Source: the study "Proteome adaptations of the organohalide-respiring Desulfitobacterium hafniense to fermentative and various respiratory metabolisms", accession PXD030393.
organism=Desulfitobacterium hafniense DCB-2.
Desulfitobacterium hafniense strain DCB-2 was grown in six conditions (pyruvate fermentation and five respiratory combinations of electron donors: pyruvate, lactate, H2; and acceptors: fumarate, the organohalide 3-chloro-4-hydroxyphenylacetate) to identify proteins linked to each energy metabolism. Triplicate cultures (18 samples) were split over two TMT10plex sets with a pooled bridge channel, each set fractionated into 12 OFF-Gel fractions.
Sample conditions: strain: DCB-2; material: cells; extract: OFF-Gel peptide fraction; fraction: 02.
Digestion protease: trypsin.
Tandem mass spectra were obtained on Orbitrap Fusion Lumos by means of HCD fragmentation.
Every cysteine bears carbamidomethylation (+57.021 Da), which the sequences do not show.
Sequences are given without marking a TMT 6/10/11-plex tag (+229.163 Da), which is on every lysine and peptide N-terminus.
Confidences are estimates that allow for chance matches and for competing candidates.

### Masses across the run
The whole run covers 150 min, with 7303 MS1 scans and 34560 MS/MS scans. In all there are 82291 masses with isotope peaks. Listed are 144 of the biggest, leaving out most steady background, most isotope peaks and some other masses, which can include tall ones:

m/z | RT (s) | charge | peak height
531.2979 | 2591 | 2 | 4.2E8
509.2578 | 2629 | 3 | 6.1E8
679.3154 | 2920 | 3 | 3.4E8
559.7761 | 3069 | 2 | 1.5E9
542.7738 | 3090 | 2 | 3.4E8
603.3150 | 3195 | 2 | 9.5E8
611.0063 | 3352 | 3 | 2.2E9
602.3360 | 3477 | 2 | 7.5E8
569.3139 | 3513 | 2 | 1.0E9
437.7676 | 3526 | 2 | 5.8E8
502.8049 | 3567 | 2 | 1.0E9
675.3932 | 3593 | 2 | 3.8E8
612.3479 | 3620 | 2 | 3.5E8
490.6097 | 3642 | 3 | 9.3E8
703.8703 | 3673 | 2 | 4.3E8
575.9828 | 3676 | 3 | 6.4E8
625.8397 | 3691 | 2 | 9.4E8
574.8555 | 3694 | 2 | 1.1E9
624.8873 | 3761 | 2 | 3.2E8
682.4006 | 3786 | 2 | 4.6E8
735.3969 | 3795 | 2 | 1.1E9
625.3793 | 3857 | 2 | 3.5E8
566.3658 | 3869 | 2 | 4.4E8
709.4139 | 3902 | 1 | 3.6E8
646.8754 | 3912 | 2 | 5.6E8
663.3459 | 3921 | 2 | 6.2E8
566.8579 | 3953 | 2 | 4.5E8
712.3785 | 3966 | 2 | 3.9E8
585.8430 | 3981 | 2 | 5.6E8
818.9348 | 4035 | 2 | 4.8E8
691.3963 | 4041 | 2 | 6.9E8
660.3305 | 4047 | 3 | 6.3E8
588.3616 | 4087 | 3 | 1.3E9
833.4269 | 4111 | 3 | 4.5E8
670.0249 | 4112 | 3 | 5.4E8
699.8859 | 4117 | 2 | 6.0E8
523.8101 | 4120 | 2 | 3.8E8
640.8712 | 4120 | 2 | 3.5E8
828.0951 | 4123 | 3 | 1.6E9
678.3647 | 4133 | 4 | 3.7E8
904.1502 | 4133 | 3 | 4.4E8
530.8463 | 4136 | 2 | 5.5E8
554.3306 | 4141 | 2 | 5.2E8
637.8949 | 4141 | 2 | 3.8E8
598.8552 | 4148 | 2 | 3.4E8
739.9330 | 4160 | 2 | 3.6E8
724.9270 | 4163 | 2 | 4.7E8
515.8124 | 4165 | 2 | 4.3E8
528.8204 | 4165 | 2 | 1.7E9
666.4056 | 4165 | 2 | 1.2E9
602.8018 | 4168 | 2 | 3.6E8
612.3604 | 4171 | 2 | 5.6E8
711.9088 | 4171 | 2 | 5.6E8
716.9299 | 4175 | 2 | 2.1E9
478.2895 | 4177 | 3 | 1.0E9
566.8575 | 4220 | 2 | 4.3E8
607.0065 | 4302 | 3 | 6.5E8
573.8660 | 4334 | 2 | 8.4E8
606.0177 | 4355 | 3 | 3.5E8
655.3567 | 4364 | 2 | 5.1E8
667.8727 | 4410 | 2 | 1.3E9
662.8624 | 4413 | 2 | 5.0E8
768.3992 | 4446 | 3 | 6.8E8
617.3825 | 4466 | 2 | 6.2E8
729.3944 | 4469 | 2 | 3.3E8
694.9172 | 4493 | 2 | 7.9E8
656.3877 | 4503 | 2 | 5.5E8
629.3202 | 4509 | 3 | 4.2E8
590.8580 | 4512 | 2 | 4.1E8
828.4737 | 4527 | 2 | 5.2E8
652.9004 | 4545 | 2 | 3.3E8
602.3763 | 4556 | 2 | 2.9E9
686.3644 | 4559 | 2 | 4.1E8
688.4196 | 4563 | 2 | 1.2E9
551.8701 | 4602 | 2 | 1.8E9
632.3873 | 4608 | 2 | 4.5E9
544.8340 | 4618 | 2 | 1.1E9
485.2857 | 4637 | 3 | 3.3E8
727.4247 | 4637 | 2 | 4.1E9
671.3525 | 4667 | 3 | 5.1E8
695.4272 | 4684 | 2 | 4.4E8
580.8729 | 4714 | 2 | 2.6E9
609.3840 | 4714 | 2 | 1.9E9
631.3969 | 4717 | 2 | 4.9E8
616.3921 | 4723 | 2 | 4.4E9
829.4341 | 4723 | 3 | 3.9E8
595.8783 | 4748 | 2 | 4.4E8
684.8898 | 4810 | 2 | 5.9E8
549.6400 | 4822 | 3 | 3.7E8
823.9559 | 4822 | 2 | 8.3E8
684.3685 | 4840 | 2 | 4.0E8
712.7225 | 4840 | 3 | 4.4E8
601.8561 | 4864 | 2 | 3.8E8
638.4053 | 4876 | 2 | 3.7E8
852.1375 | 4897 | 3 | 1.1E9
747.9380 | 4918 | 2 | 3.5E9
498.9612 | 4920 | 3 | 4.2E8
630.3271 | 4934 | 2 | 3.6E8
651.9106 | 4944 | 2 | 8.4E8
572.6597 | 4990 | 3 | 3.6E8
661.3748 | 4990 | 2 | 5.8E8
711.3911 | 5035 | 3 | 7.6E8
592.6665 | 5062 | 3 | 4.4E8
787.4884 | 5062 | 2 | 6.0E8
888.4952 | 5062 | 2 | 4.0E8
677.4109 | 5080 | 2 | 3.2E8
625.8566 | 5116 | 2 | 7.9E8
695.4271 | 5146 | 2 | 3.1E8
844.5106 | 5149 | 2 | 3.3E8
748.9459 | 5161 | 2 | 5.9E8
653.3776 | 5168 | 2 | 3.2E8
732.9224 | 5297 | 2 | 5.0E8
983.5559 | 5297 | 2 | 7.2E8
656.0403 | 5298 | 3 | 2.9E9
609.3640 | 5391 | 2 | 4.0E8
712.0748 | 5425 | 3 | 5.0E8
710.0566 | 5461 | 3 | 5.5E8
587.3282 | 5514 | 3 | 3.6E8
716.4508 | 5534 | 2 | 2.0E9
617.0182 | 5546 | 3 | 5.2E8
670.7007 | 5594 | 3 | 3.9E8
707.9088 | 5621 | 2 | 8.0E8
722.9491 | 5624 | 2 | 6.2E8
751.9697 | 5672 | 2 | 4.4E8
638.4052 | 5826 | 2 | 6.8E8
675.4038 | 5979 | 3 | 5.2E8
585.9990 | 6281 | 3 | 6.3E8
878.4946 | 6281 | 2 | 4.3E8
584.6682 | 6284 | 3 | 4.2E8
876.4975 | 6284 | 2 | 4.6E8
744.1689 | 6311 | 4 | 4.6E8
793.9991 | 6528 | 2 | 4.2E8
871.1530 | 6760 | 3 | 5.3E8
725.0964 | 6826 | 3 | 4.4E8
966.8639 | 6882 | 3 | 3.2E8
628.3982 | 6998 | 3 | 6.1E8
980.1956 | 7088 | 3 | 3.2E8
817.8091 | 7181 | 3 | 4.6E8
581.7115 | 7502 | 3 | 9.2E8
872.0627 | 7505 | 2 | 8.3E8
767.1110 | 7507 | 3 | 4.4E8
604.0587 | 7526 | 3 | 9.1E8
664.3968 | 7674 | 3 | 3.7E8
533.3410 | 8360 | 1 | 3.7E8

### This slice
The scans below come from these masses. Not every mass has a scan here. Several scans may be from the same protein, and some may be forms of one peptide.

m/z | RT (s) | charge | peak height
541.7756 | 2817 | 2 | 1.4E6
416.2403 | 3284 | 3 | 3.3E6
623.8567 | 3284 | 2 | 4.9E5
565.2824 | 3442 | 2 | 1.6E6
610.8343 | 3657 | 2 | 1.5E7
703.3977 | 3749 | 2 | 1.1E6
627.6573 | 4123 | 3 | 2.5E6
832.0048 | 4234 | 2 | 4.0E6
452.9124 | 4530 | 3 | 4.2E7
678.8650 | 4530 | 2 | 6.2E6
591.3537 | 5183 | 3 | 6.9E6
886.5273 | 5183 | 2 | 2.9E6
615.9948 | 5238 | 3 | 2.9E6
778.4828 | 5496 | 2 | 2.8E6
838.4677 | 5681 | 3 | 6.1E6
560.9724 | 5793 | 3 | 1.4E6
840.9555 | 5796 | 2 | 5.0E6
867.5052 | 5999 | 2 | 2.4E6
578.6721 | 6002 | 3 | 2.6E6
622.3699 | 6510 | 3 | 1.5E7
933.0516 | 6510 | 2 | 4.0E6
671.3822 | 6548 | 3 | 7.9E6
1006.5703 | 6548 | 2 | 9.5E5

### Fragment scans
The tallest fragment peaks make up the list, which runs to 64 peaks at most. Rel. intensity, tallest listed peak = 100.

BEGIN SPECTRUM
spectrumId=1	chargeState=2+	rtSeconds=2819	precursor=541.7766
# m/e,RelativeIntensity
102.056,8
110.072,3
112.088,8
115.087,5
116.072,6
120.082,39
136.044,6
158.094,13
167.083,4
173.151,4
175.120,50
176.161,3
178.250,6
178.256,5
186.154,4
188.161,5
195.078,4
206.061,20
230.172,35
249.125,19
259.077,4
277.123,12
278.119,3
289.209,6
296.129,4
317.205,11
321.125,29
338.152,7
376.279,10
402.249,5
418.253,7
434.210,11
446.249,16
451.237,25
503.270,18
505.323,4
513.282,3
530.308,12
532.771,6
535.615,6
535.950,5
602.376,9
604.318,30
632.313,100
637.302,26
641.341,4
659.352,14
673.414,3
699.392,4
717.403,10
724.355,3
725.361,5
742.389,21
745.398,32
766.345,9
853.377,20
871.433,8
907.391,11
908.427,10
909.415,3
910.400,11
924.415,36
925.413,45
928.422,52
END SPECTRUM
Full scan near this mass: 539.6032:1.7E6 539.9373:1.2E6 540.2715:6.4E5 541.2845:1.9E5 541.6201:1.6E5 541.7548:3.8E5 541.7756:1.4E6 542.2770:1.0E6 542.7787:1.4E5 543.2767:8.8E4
Putative peptide: SEGEIM[Dioxidation]R
Match confidence: 90%
Not ruled out: none in contention
Source protein: Glutamate dehydrogenase (Dhaf_4852, B8G0B1)
Fragment annotation: y1 (175.120), y2 (338.152), y3 (451.237), y5 (637.302), y6 (766.345), b1 (317.205), b2 (446.249), b3 (503.270), b4 (632.313), b5 (745.398), b6 (908.427), y1-NH3 (158.094), y2-NH3 (321.125), y3-NH3 (434.210), a1 (289.209), a2 (418.253), a4 (604.318), a5 (717.403), precursor-H2O^2+ (532.771), int IM[Dioxidation] (277.123), immonium E (102.056), immonium R-NH3 (112.088), cleaved tag (230.172)

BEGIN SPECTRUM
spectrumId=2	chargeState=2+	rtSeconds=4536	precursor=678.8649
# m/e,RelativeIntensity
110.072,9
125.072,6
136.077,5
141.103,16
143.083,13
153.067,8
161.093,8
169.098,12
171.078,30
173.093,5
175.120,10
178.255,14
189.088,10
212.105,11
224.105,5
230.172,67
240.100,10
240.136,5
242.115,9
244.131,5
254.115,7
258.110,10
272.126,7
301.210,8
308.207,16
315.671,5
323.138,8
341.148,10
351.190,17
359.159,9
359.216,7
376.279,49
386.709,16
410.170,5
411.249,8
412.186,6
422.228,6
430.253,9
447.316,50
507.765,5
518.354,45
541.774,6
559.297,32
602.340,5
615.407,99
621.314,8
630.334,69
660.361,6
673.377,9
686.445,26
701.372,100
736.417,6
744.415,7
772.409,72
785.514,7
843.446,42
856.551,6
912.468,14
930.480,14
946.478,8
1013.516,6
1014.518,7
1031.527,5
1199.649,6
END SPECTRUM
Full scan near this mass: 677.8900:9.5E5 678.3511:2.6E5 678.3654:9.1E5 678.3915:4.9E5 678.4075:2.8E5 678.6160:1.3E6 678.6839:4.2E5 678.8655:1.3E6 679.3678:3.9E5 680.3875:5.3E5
Putative peptide: FEDLPDVHR
Match confidence: 85%
Not ruled out: anything else (15%)
Source protein: Flavin reductase domain protein FMN-binding (Dhaf_2394, B8FTI9)
Fragment annotation: y1 (175.120), y3 (411.249), y6 (736.417), b3 (621.314), b6 (946.478), immonium H (110.072), cleaved tag (230.172)
Further peaks fit a co-eluting peptide: AEEAAAASTSTSTSTSTAAVAPAAK (4+, m/z 678.36): y1 (376.279), b2 (430.253), y2 (447.316), y3 (518.354), b3 (559.297), y4 (615.407), b4 (630.334), y5 (686.445), b5 (701.372), b6 (772.409), y6 (785.514), b7 (843.446), y7 (856.551), b8 (930.480), b9 (1031.527)

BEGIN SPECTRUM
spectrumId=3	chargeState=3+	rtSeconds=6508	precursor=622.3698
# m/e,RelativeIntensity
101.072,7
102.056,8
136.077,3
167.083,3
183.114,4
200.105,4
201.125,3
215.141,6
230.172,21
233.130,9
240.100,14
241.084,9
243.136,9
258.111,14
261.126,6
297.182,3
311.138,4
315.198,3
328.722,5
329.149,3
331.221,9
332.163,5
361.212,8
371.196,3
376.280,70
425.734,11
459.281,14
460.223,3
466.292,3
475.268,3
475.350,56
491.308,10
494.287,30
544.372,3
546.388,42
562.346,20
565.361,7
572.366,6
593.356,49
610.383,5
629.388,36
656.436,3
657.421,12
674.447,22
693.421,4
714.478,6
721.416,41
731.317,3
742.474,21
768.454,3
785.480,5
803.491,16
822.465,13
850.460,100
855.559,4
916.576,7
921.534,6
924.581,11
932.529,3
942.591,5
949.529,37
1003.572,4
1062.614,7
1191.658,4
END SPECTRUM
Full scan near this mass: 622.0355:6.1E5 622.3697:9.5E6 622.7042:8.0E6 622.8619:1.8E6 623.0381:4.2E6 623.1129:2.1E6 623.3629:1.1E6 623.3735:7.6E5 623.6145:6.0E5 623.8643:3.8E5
Putative peptide: TYVQEVLEQAVK
Match confidence: 99%
Not ruled out: none in contention
Source protein: Glutamate dehydrogenase (Dhaf_4852, B8G0B1)
Fragment annotation: y1 (376.280), y2 (475.350), y3 (546.388), y4 (674.447), y5 (803.491), y6 (916.576), b1 (331.221), b2 (494.287), b3 (593.356), b4 (721.416), b5 (850.460), b6 (949.529), b7 (1062.614), b8 (1191.658), y4-H2O (656.436), y4-NH3 (657.421), y5-H2O (785.480), a2 (466.292), a3 (565.361), a4 (693.421), a5 (822.465), a6 (921.534), int QA (200.105), int LE-CO (215.141), int QE-H2O (240.100), int LE (243.136), int QE (258.111), int EQA-H2O (311.138), int EQA (329.149), int LEQ (371.196), immonium Q (101.072), immonium E (102.056), immonium Y (136.077), cleaved tag (230.172)

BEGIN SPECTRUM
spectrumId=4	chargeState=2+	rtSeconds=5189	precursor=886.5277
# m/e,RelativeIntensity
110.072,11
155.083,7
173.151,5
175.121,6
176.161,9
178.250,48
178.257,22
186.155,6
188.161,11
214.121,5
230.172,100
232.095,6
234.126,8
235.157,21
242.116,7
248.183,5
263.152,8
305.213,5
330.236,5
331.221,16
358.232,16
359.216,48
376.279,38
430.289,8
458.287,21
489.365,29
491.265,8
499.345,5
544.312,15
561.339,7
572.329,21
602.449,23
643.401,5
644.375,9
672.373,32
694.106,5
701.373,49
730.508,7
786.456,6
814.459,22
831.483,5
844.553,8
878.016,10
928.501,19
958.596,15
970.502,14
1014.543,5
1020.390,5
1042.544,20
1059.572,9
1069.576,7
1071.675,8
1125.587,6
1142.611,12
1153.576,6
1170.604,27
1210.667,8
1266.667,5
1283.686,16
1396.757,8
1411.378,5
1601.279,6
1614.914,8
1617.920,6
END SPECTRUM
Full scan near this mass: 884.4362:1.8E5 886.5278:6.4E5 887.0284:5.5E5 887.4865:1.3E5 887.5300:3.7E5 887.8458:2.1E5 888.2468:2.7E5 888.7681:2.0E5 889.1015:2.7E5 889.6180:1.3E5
Putative peptide: EVNELNNQLLK
Match confidence: 99%
Not ruled out: none in contention
Source protein: FlgN family protein (Dhaf_4196, B8FTW1)
Fragment annotation: y1 (376.279), y2 (489.365), y3 (602.449), y4 (730.508), y5 (844.553), y6 (958.596), y7 (1071.675), b1 (359.216), b2 (458.287), b3 (572.329), b4 (701.373), b5 (814.459), b6 (928.501), b7 (1042.544), b8 (1170.604), b9 (1283.686), b8-NH3 (1153.576), b9-NH3 (1266.667), a1 (331.221), a2 (430.289), a7 (1014.543), a8 (1142.611), precursor-NH3^2+ (878.016), int VN (214.121), cleaved tag (230.172)

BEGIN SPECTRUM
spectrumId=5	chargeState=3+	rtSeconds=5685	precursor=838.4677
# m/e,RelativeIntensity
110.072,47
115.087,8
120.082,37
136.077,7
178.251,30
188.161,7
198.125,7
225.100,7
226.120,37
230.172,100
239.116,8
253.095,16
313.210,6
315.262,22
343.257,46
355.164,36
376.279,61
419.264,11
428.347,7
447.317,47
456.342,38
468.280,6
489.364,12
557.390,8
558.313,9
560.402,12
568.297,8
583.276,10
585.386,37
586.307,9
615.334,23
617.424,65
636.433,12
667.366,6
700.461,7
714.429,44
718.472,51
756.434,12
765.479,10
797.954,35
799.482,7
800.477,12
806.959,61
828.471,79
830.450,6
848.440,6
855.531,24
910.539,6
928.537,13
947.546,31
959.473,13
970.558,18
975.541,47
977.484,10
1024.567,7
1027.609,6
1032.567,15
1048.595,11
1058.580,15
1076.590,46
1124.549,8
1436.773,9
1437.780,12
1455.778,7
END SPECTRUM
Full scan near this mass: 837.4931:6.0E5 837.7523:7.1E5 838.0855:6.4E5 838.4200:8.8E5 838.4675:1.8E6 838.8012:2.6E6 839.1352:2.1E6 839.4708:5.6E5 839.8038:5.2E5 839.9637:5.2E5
Putative peptide: LIEENFTPQEIDHTGIAK
Match confidence: 99%
Not ruled out: none in contention
Source protein: Transcriptional regulator, TetR family (Dhaf_4522, B8FWM5)
Fragment annotation: y1 (376.279), y2 (447.317), y3 (560.402), y4 (617.424), y5 (718.472), y6 (855.531), y7 (970.558), b1 (343.257), b2 (456.342), b3 (585.386), b4 (714.429), b5 (828.471), b6 (975.541), b7 (1076.590), y5-H2O (700.461), y6-H2O^2+ (419.264), b7-H2O (1058.580), a1 (315.262), a2 (428.347), a3 (557.390), a5 (800.477), a6 (947.546), a7 (1048.595), int PQ-CO (198.125), int DH-CO (225.100), int PQ (226.120), int HT (239.116), int DH (253.095), int PQE (355.164), int PQEID (583.276), immonium H (110.072), immonium F (120.082), cleaved tag (230.172)

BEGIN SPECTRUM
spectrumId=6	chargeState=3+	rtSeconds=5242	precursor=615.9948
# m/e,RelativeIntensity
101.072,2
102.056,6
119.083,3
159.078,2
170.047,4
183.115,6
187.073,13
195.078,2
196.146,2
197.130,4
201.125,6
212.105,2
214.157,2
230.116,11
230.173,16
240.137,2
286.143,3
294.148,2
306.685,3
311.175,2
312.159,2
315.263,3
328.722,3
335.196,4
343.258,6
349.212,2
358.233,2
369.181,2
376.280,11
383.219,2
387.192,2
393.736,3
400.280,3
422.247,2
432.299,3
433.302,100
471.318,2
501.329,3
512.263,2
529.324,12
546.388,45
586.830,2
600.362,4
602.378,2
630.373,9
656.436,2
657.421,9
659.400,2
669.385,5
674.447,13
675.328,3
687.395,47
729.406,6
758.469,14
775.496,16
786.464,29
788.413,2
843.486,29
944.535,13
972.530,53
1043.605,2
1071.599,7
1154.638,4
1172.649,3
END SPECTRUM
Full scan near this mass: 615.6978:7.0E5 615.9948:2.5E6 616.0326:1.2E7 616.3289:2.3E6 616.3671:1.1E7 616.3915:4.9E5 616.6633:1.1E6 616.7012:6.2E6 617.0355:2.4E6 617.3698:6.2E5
Putative peptide: QLEEVTELYEHAR
Match confidence: 90%
Not ruled out: none in contention
Source protein: Aromatic acid exporter family member 1 (Dhaf_2854, B8FXF8)
Fragment annotation: y3 (383.219), y4 (512.263), y5 (675.328), y6 (788.413), b1 (358.233), b2 (471.318), b3 (600.362), b4 (729.406), b8-NH3 (1154.638), immonium Q (101.072), immonium E (102.056), cleaved tag (230.173)
Further peaks fit a co-eluting peptide: IGETGVGEVTQIGK (3+, m/z 616.03): y1 (376.280), b2 (400.280), y2 (433.302), b3 (529.324), y3 (546.388), b4 (630.373), y4 (674.447), b5 (687.395), y5 (775.496), b6 (786.464), b7 (843.486), b8 (972.530), b9 (1071.599), b10 (1172.649)

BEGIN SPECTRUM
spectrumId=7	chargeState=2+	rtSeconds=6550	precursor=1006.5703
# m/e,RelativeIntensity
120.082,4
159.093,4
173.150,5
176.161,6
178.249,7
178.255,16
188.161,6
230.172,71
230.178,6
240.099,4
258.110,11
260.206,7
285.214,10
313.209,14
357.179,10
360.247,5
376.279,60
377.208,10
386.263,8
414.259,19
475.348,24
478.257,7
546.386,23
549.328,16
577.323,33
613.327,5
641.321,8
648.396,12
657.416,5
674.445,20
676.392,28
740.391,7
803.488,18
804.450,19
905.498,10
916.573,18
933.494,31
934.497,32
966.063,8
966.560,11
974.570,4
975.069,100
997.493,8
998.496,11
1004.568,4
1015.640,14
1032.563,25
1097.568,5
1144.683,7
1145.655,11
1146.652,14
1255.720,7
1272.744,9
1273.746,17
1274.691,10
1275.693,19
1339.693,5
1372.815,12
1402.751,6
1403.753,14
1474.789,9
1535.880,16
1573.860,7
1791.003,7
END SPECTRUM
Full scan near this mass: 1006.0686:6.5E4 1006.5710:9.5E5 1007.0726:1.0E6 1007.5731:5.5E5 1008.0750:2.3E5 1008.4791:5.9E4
Compared with scan 3, the neutral mass is about 147.04 Da heavier. The peaks in common include that scan's y1, y2, y3, y4, y5 and y6. Moved by the same mass: scan 3's b1 to 478.257 (b2 here), b2 to 641.321 (b3 here), b3 to 740.391 (b4 here), b5 to 997.493 (b6 here).
Putative peptide: M[Oxidation]TYVQEVLEQAVK
Match confidence: 99%
Not ruled out: none in contention
Source protein: Glutamate dehydrogenase (Dhaf_4852, B8G0B1)
Fragment annotation: y1 (376.279), y2 (475.348), y3 (546.386), y4 (674.445), y5 (803.488), y6 (916.573), y7 (1015.640), y8 (1144.683), y9 (1272.744), b1 (377.208), b2 (478.257), b3 (641.321), b4 (740.391), b6 (997.493), y4-NH3 (657.416), y9-NH3 (1255.720), b2-CH4SO (414.259), b3-CH4SO (577.323), b4-CH4SO (676.392), b5-CH4SO (804.450), b6-CH4SO (933.494), b7-CH4SO (1032.563), b8-CH4SO (1145.655), b9-CH4SO (1274.691), b10-CH4SO (1402.751), a3 (613.327), precursor-CH4SO^2+ (974.570), int VQE (357.179), cleaved tag (230.172), b6-CH4SO isotope (934.497), b8-CH4SO isotope (1146.652)

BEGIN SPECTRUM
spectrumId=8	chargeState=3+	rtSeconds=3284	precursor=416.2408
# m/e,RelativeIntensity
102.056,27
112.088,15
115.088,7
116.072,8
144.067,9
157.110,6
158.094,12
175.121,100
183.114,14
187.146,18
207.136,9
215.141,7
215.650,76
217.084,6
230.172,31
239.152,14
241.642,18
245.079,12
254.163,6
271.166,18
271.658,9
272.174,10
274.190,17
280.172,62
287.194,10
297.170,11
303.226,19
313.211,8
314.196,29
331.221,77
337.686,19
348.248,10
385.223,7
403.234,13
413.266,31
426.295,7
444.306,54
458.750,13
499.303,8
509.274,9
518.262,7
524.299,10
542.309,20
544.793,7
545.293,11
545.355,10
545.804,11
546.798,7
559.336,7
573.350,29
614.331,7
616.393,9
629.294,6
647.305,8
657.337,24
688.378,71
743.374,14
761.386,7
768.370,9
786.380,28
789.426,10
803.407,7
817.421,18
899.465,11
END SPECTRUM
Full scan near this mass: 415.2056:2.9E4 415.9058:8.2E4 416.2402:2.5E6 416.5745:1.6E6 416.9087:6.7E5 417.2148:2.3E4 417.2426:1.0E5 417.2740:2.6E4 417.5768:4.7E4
Putative peptide: TIEDEVRR
Match confidence: 98%
Not ruled out: none in contention
Source protein: Transcriptional regulator, TetR family (Dhaf_4522, B8FWM5)
Fragment annotation: y1 (175.121), y3^2+ (215.650), y4 (559.336), y4^2+ (280.172), y5^2+ (337.686), y6 (803.407), y7^2+ (458.750), b1 (331.221), b2 (444.306), b3 (573.350), b4 (688.378), b5 (817.421), y1-H2O (157.110), y1-NH3 (158.094), y2-H2O (313.211), y2-NH3 (314.196), y3-NH3 (413.266), y3-NH3^2+ (207.136), y4-NH3 (542.309), y4-H2O^2+ (271.166), y4-NH3^2+ (271.658), y5-NH3 (657.337), y6-NH3 (786.380), y7-NH3 (899.465), b2-H2O (426.295), a1 (303.226), a3 (545.355), a5 (789.426), int ED-CO (217.084), int ED (245.079), int EVR (385.223), immonium E (102.056), immonium R-NH3 (112.088), cleaved tag (230.172)

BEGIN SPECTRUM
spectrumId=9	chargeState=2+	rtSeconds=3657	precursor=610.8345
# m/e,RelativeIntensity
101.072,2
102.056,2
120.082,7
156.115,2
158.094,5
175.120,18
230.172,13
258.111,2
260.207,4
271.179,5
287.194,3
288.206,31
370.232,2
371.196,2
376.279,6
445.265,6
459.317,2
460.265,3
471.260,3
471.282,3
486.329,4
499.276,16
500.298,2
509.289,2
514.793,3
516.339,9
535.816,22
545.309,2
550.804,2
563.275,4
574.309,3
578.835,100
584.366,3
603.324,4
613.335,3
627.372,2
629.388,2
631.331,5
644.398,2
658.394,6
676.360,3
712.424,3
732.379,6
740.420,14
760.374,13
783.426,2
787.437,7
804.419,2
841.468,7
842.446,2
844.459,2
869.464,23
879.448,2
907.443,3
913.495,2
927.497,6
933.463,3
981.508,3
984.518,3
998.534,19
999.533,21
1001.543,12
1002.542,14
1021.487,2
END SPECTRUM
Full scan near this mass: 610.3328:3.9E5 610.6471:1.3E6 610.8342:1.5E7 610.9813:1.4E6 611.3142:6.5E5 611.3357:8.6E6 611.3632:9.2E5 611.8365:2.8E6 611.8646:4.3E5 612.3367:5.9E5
Putative peptide: GM[Oxidation]EIQEIR
Match confidence: 99%
Not ruled out: none in contention
Source protein: Transcriptional regulator, TetR family (Dhaf_4522, B8FWM5)
Fragment annotation: y1 (175.120), y2 (288.206), y4 (545.309), y5 (658.394), y6 (787.437), b1 (287.194), b3 (563.275), b4 (676.360), b5 (804.419), b6 (933.463), y1-NH3 (158.094), y2-NH3 (271.179), b2-CH4SO (370.232), b3-CH4SO (499.276), b5-CH4SO (740.420), b6-CH4SO (869.464), precursor-CH4SO^2+ (578.835), immonium Q (101.072), immonium E (102.056), cleaved tag (230.172)

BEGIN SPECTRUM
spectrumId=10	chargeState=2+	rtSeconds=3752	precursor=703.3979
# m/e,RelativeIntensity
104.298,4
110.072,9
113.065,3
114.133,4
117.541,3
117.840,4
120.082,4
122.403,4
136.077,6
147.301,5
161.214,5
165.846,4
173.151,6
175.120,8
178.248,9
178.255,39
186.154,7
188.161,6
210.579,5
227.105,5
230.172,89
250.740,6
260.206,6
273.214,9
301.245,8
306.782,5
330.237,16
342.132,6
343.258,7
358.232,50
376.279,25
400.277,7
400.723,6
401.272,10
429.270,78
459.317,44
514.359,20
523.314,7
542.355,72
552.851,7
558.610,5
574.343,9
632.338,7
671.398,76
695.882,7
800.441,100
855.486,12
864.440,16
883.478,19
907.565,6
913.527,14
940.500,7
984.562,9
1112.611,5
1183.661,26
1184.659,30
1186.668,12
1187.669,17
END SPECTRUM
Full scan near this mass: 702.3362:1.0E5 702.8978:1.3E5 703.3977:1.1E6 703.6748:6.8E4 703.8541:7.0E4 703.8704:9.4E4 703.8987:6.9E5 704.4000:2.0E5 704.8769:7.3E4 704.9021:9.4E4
Putative peptide: QALPEDM[Oxidation]K
Match confidence: 98%
Not ruled out: none in contention
Source protein: Transcriptional regulator, TetR family (Dhaf_4522, B8FWM5)
Fragment annotation: y1 (376.279), y2 (523.314), y5 (864.440), b1 (358.232), b2 (429.270), b3 (542.355), b6 (883.478), y2-CH4SO (459.317), y3-CH4SO (574.343), y5-CH4SO (800.441), y6-CH4SO (913.527), y7-CH4SO (984.562), a1 (330.237), a2 (401.272), a3 (514.359), a6 (855.486), precursor-CH4SO^2+ (671.398), int PED (342.132), cleaved tag (230.172)

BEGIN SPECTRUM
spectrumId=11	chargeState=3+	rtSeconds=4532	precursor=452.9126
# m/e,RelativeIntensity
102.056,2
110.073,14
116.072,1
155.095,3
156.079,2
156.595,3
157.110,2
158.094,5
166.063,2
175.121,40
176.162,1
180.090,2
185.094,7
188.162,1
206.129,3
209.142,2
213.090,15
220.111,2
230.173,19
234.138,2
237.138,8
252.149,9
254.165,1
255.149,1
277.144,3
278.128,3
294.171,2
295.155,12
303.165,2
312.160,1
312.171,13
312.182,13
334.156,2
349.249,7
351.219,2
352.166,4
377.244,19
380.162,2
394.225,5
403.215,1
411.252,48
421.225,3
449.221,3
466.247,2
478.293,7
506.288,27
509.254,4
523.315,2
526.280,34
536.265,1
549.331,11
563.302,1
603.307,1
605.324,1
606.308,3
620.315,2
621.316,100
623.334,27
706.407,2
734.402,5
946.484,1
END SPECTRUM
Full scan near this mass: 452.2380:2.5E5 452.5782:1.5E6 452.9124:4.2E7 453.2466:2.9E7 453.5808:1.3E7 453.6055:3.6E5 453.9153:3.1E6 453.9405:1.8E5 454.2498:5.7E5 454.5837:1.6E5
Same neutral mass as scan 2, in a different charge state and at about the same time. Recurring here: scan 2's b3, b6, y1 and y3.
Putative peptide: FEDLPDVHR
Match confidence: 99%
Not ruled out: none in contention
Source protein: Flavin reductase domain protein FMN-binding (Dhaf_2394, B8FTI9)
Fragment annotation: y1 (175.121), y2 (312.182), y2^2+ (156.595), y3 (411.252), y3^2+ (206.129), y4 (526.280), y5 (623.334), y5^2+ (312.171), b1 (377.244), b2 (506.288), b3 (621.316), b4 (734.402), b6 (946.484), y1-H2O (157.110), y1-NH3 (158.094), y2-H2O (294.171), y2-NH3 (295.155), y3-NH3 (394.225), y4-NH3 (509.254), y5-H2O (605.324), y5-NH3 (606.308), y5-H2O^2+ (303.165), b3-H2O (603.307), a1 (349.249), a2 (478.293), a4 (706.407), int PD-CO (185.094), int VH-CO (209.142), int PD (213.090), int VH (237.138), int PDV (312.160), int DVH (352.166), int PDVH (449.221), immonium E (102.056), immonium H (110.073), cleaved tag (230.173)

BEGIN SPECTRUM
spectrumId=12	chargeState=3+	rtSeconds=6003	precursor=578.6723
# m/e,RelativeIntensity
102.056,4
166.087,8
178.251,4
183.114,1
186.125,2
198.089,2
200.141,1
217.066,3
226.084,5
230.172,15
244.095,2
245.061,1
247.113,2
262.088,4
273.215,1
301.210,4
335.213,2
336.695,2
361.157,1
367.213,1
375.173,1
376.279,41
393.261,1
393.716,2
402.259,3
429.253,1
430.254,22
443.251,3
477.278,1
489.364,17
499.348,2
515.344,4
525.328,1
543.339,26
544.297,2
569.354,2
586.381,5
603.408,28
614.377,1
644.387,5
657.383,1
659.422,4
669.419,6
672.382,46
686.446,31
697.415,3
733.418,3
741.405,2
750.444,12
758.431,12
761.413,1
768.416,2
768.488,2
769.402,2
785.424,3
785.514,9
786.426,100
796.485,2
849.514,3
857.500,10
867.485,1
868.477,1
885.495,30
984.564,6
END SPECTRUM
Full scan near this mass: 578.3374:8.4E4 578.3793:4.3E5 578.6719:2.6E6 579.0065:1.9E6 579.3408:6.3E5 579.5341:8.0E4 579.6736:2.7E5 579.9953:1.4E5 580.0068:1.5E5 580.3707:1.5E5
Putative peptide: AELENVVM[Oxidation]NLK
Match confidence: 99%
Not ruled out: none in contention
Source protein: FlgN family protein (Dhaf_4196, B8FTW1)
Fragment annotation: y1 (376.279), y2 (489.364), y3 (603.408), y4 (750.444), y5 (849.514), b1 (301.210), b2 (430.254), b3 (543.339), b4 (672.382), b5 (786.426), b6 (885.495), b7 (984.564), y3-NH3 (586.381), y4-CH4SO (686.446), y4-NH3 (733.418), y4-NH3^2+ (367.213), y5-CH4SO (785.514), b3-H2O (525.328), b5-H2O (768.416), b5-NH3 (769.402), b6-H2O (867.485), b6-NH3 (868.477), a1 (273.215), a2 (402.259), a3 (515.344), a4 (644.387), a5 (758.431), a6 (857.500), int EN-H2O (226.084), int EN (244.095), int VM[Oxidation] (247.113), int M[Oxidation]N (262.088), int VM[Oxidation]N (361.157), int M[Oxidation]NL (375.173), immonium E (102.056), cleaved tag (230.172)

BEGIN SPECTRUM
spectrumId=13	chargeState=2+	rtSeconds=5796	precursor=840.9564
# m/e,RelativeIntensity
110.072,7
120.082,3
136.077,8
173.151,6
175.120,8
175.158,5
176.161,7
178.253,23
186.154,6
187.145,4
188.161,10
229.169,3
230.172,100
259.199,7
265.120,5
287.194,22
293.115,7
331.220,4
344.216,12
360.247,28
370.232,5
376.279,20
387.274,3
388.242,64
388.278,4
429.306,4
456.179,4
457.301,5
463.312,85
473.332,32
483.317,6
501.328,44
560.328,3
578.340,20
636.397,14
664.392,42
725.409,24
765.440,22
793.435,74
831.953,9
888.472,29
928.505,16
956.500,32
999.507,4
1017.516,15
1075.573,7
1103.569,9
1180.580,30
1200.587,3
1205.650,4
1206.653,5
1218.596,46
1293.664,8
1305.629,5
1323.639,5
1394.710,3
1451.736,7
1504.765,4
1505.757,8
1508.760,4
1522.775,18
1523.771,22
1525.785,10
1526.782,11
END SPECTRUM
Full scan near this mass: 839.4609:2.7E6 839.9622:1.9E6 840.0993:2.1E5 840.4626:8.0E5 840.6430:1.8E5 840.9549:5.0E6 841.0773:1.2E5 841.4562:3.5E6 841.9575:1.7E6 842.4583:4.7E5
Putative peptide: GTIYEYFDSK
Match confidence: 99%
Not ruled out: none in contention
Source protein: Transcriptional regulator, TetR family (Dhaf_4522, B8FWM5)
Fragment annotation: y1 (376.279), y2 (463.312), y3 (578.340), y4 (725.409), y5 (888.472), y6 (1017.516), y7 (1180.580), y8 (1293.664), y9 (1394.710), b1 (287.194), b2 (388.242), b3 (501.328), b4 (664.392), b5 (793.435), b6 (956.500), b7 (1103.569), b8 (1218.596), b9 (1305.629), y3-H2O (560.328), y6-H2O (999.507), b2-H2O (370.232), b3-H2O (483.317), b8-H2O (1200.587), a1 (259.199), a2 (360.247), a3 (473.332), a4 (636.397), a5 (765.440), a6 (928.505), a7 (1075.573), precursor-H2O^2+ (831.953), int YE-CO (265.120), int YE (293.115), int YEY (456.179), immonium F (120.082), immonium Y (136.077), cleaved tag (230.172)

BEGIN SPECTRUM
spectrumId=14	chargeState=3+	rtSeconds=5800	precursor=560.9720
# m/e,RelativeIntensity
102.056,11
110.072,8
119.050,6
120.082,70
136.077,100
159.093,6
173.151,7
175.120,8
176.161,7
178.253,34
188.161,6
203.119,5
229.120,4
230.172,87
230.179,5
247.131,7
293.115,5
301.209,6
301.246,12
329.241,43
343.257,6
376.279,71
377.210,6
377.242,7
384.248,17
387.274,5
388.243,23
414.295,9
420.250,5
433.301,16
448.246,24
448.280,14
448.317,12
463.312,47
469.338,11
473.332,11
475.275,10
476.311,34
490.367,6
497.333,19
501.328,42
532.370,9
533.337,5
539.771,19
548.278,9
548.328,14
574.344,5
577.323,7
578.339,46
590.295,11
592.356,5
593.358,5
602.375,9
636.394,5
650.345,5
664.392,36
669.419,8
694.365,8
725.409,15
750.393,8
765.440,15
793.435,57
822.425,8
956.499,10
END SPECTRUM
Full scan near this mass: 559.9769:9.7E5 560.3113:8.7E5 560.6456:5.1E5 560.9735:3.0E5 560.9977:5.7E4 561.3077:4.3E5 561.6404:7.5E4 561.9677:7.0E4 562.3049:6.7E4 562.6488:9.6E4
The same neutral mass as scan 13, at another charge and at about the same time. Shared peaks include scan 13's b3, b4, b5, b6, y1, y2, y3 and y4.
Putative peptide: GTIYEYFDSK
Match confidence: 99%
Not ruled out: none in contention
Source protein: Transcriptional regulator, TetR family (Dhaf_4522, B8FWM5)
Fragment annotation: y1 (376.279), y2 (463.312), y3 (578.339), y4 (725.409), b2 (388.243), b3 (501.328), b4 (664.392), b5 (793.435), b6 (956.499), a3 (473.332), a4 (636.394), a5 (765.440), int YE (293.115), immonium E (102.056), immonium F (120.082), immonium Y (136.077), cleaved tag (230.172)

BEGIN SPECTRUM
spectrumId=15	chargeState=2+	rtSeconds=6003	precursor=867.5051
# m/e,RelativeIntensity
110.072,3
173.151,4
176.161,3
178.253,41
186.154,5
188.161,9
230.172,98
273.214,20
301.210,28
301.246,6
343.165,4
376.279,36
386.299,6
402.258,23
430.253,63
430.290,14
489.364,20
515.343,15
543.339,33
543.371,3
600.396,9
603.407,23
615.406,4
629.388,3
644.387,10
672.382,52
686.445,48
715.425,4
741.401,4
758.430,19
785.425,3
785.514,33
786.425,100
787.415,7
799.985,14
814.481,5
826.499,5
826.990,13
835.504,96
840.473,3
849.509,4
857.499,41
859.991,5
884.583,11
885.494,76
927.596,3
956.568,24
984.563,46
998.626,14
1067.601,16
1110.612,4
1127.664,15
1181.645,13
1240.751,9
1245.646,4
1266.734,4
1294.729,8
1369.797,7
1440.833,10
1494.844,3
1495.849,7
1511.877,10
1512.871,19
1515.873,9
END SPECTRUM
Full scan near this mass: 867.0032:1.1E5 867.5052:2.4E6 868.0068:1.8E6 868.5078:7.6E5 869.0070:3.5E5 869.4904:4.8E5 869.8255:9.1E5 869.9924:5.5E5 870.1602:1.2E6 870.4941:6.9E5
The same neutral mass as scan 12, at another charge and at about the same time. The peaks in common include that scan's b4, b5, b6, b7, y1, y2, y3 and y5.
Putative peptide: AELENVVM[Oxidation]NLK
Match confidence: 99%
Not ruled out: none in contention
Source protein: FlgN family protein (Dhaf_4196, B8FTW1)
Fragment annotation: y1 (376.279), y2 (489.364), y3 (603.407), y5 (849.509), b1 (301.210), b2 (430.253), b3 (543.339), b4 (672.382), b5 (786.425), b6 (885.494), b7 (984.563), b9 (1245.646), y4-CH4SO (686.445), y5-CH4SO (785.514), y6-CH4SO (884.583), y7-CH4SO (998.626), y8-CH4SO (1127.664), y9-CH4SO (1240.751), y10-CH4SO (1369.797), b8-CH4SO (1067.601), b9-CH4SO (1181.645), b10-CH4SO (1294.729), a1 (273.214), a2 (402.258), a3 (515.343), a4 (644.387), a5 (758.430), a6 (857.499), a7 (956.568), precursor-CH4SO^2+ (835.504), int ENV (343.165), cleaved tag (230.172)

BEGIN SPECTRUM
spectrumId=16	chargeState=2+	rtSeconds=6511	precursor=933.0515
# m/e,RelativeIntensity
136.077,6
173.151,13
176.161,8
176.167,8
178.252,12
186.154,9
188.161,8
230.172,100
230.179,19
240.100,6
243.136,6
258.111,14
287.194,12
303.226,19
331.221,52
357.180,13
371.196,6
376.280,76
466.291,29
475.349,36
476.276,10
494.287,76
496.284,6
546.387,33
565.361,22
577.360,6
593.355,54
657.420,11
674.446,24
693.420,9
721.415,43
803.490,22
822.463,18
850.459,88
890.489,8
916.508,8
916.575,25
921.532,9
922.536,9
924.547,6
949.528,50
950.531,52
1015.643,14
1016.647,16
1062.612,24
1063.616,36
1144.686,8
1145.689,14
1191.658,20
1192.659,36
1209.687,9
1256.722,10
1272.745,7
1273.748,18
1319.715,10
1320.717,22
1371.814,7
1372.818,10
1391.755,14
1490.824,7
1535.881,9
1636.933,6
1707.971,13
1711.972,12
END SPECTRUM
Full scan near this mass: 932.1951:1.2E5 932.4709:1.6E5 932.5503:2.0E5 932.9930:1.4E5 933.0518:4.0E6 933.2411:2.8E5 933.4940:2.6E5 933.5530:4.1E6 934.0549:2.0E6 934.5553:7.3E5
The same neutral mass as scan 3, in a different charge state and at about the same time. Recurring here: that scan's b7, b8, y1, y2, y3, y4, y5 and y6.
Putative peptide: TYVQEVLEQAVK
Match confidence: 99%
Not ruled out: none in contention
Source protein: Glutamate dehydrogenase (Dhaf_4852, B8G0B1)
Fragment annotation: y1 (376.280), y2 (475.349), y3 (546.387), y4 (674.446), y5 (803.490), y6 (916.575), y7 (1015.643), y8 (1144.686), y9 (1272.745), y10 (1371.814), b1 (331.221), b2 (494.287), b3 (593.355), b4 (721.415), b5 (850.459), b6 (949.528), b7 (1062.612), b8 (1191.658), b9 (1319.715), y4-NH3 (657.420), b2-H2O (476.276), a1 (303.226), a2 (466.291), a3 (565.361), a4 (693.420), a5 (822.463), a6 (921.532), precursor-NH3^2+ (924.547), int QE-H2O (240.100), int LE (243.136), int QE (258.111), int VQE (357.180), int LEQ (371.196), immonium Y (136.077), cleaved tag (230.172), a6 isotope (922.536), b6 isotope (950.531), y7 isotope (1016.647), y10 isotope (1372.818)

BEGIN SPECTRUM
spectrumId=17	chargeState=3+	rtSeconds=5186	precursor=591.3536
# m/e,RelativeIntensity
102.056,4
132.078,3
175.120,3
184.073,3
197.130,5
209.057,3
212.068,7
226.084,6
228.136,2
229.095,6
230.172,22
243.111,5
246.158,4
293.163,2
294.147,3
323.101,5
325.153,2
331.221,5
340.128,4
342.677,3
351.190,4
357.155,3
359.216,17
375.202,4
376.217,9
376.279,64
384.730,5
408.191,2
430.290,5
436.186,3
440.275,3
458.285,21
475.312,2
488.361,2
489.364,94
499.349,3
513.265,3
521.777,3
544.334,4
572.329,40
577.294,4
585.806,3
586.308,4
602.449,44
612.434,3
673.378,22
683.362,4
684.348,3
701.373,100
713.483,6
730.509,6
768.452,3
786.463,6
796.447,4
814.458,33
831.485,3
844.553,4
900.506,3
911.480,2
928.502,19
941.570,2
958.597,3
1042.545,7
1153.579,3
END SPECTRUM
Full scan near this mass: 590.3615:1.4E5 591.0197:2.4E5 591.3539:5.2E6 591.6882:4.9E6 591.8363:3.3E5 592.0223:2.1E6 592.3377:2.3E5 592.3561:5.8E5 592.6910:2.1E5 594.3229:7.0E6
The same neutral mass as scan 4, at another charge and at about the same time. Shared peaks include scan 4's b6, b7, y1, y2, y3, y4, y5 and y6.
Putative peptide: EVNELNNQLLK
Match confidence: 99%
Not ruled out: none in contention
Source protein: FlgN family protein (Dhaf_4196, B8FTW1)
Fragment annotation: y1 (376.279), y2 (489.364), y3 (602.449), y4 (730.509), y5 (844.553), y6 (958.597), b1 (359.216), b2 (458.285), b3 (572.329), b4 (701.373), b5 (814.458), b6 (928.502), b7 (1042.545), y4-NH3 (713.483), y6-NH3 (941.570), b2-H2O (440.275), b4-H2O (683.362), b4-NH3 (684.348), b5-H2O (796.447), b6-NH3 (911.480), b8-NH3 (1153.579), a1 (331.221), a2 (430.290), a3 (544.334), a4 (673.378), a5 (786.463), a6 (900.506), int LN (228.136), int NN (229.095), int NQ (243.111), int NNQ (357.155), immonium E (102.056), cleaved tag (230.172)

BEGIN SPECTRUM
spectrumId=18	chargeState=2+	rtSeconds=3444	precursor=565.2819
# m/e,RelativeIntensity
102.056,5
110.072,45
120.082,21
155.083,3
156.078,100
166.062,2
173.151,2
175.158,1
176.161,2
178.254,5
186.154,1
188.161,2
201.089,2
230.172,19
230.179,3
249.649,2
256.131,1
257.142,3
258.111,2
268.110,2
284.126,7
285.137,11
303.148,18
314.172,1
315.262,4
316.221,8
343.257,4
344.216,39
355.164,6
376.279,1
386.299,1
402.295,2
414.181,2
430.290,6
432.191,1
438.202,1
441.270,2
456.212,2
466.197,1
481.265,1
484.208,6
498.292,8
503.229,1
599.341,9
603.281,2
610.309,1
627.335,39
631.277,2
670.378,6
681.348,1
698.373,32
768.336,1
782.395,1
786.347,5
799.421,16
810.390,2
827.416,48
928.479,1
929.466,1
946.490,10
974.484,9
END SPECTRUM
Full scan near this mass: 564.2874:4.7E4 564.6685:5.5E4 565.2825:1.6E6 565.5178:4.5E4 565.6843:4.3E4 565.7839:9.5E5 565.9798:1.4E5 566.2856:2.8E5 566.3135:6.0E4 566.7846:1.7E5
Putative peptide: NPGEAEFH
Match confidence: 99%
Not ruled out: none in contention
Source protein: Glutamate dehydrogenase (Dhaf_4852, B8G0B1)
Fragment annotation: y1 (156.078), y2 (303.148), y3 (432.191), y4 (503.229), y7 (786.347), b1 (344.216), b2 (441.270), b3 (498.292), b4 (627.335), b5 (698.373), b6 (827.416), b7 (974.484), y2-H2O (285.137), y3-H2O (414.181), y7-H2O (768.336), b3-NH3 (481.265), b4-NH3 (610.309), b5-NH3 (681.348), b6-NH3 (810.390), a1 (316.221), a4 (599.341), a5 (670.378), a6 (799.421), a7 (946.490), int PG (155.083), int EA (201.089), int GEA (258.111), int PGE (284.126), int PGEA (355.164), int PGEAE (484.208), int PGEAEF (631.277), immonium E (102.056), immonium H (110.072), immonium F (120.082), cleaved tag (230.172)

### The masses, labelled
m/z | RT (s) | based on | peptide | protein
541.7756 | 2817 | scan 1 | SEGEIM[Dioxidation]R | Glutamate dehydrogenase (B8G0B1)
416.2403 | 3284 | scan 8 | TIEDEVRR | Transcriptional regulator, TetR family (B8FWM5)
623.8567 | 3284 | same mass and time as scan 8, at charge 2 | TIEDEVRR | Transcriptional regulator, TetR family (B8FWM5)
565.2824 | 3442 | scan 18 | NPGEAEFH | Glutamate dehydrogenase (B8G0B1)
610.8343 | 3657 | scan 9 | GM[Oxidation]EIQEIR | Transcriptional regulator, TetR family (B8FWM5)
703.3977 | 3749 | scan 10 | QALPEDM[Oxidation]K | Transcriptional regulator, TetR family (B8FWM5)
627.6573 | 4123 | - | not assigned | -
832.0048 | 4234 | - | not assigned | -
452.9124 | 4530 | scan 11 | FEDLPDVHR | Flavin reductase domain protein FMN-binding (B8FTI9)
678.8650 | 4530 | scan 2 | FEDLPDVHR | Flavin reductase domain protein FMN-binding (B8FTI9)
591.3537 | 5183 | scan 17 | EVNELNNQLLK | FlgN family protein (B8FTW1)
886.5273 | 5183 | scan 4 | EVNELNNQLLK | FlgN family protein (B8FTW1)
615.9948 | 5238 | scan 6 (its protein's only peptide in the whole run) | QLEEVTELYEHAR | Aromatic acid exporter family member 1 (B8FXF8) (rests on one peptide)
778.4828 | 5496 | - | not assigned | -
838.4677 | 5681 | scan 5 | LIEENFTPQEIDHTGIAK | Transcriptional regulator, TetR family (B8FWM5)
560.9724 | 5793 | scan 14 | GTIYEYFDSK | Transcriptional regulator, TetR family (B8FWM5)
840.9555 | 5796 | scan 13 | GTIYEYFDSK | Transcriptional regulator, TetR family (B8FWM5)
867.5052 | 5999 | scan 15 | AELENVVM[Oxidation]NLK | FlgN family protein (B8FTW1)
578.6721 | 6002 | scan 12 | AELENVVM[Oxidation]NLK | FlgN family protein (B8FTW1)
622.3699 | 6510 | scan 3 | TYVQEVLEQAVK | Glutamate dehydrogenase (B8G0B1)
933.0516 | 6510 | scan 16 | TYVQEVLEQAVK | Glutamate dehydrogenase (B8G0B1)
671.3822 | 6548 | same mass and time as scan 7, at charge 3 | M[Oxidation]TYVQEVLEQAVK | Glutamate dehydrogenase (B8G0B1)
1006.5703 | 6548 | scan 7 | M[Oxidation]TYVQEVLEQAVK | Glutamate dehydrogenase (B8G0B1)

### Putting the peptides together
- Scans 1, 3, 7, 16 and 18: 4 peptides of Glutamate dehydrogenase (Dhaf_4852, B8G0B1). These scans cover residues 1-13, 15-22 and 136-142 of its 444 residues.
- Scans 4, 12, 15 and 17: 2 peptides of FlgN family protein (Dhaf_4196, B8FTW1). These scans cover residues 96-117 of its 159 residues.
- Scans 5, 8, 9, 10, 13 and 14: 5 peptides of Transcriptional regulator, TetR family (Dhaf_4522, B8FWM5). These scans cover residues 40-49, 107-114, 127-142 and 166-183 of its 191 residues.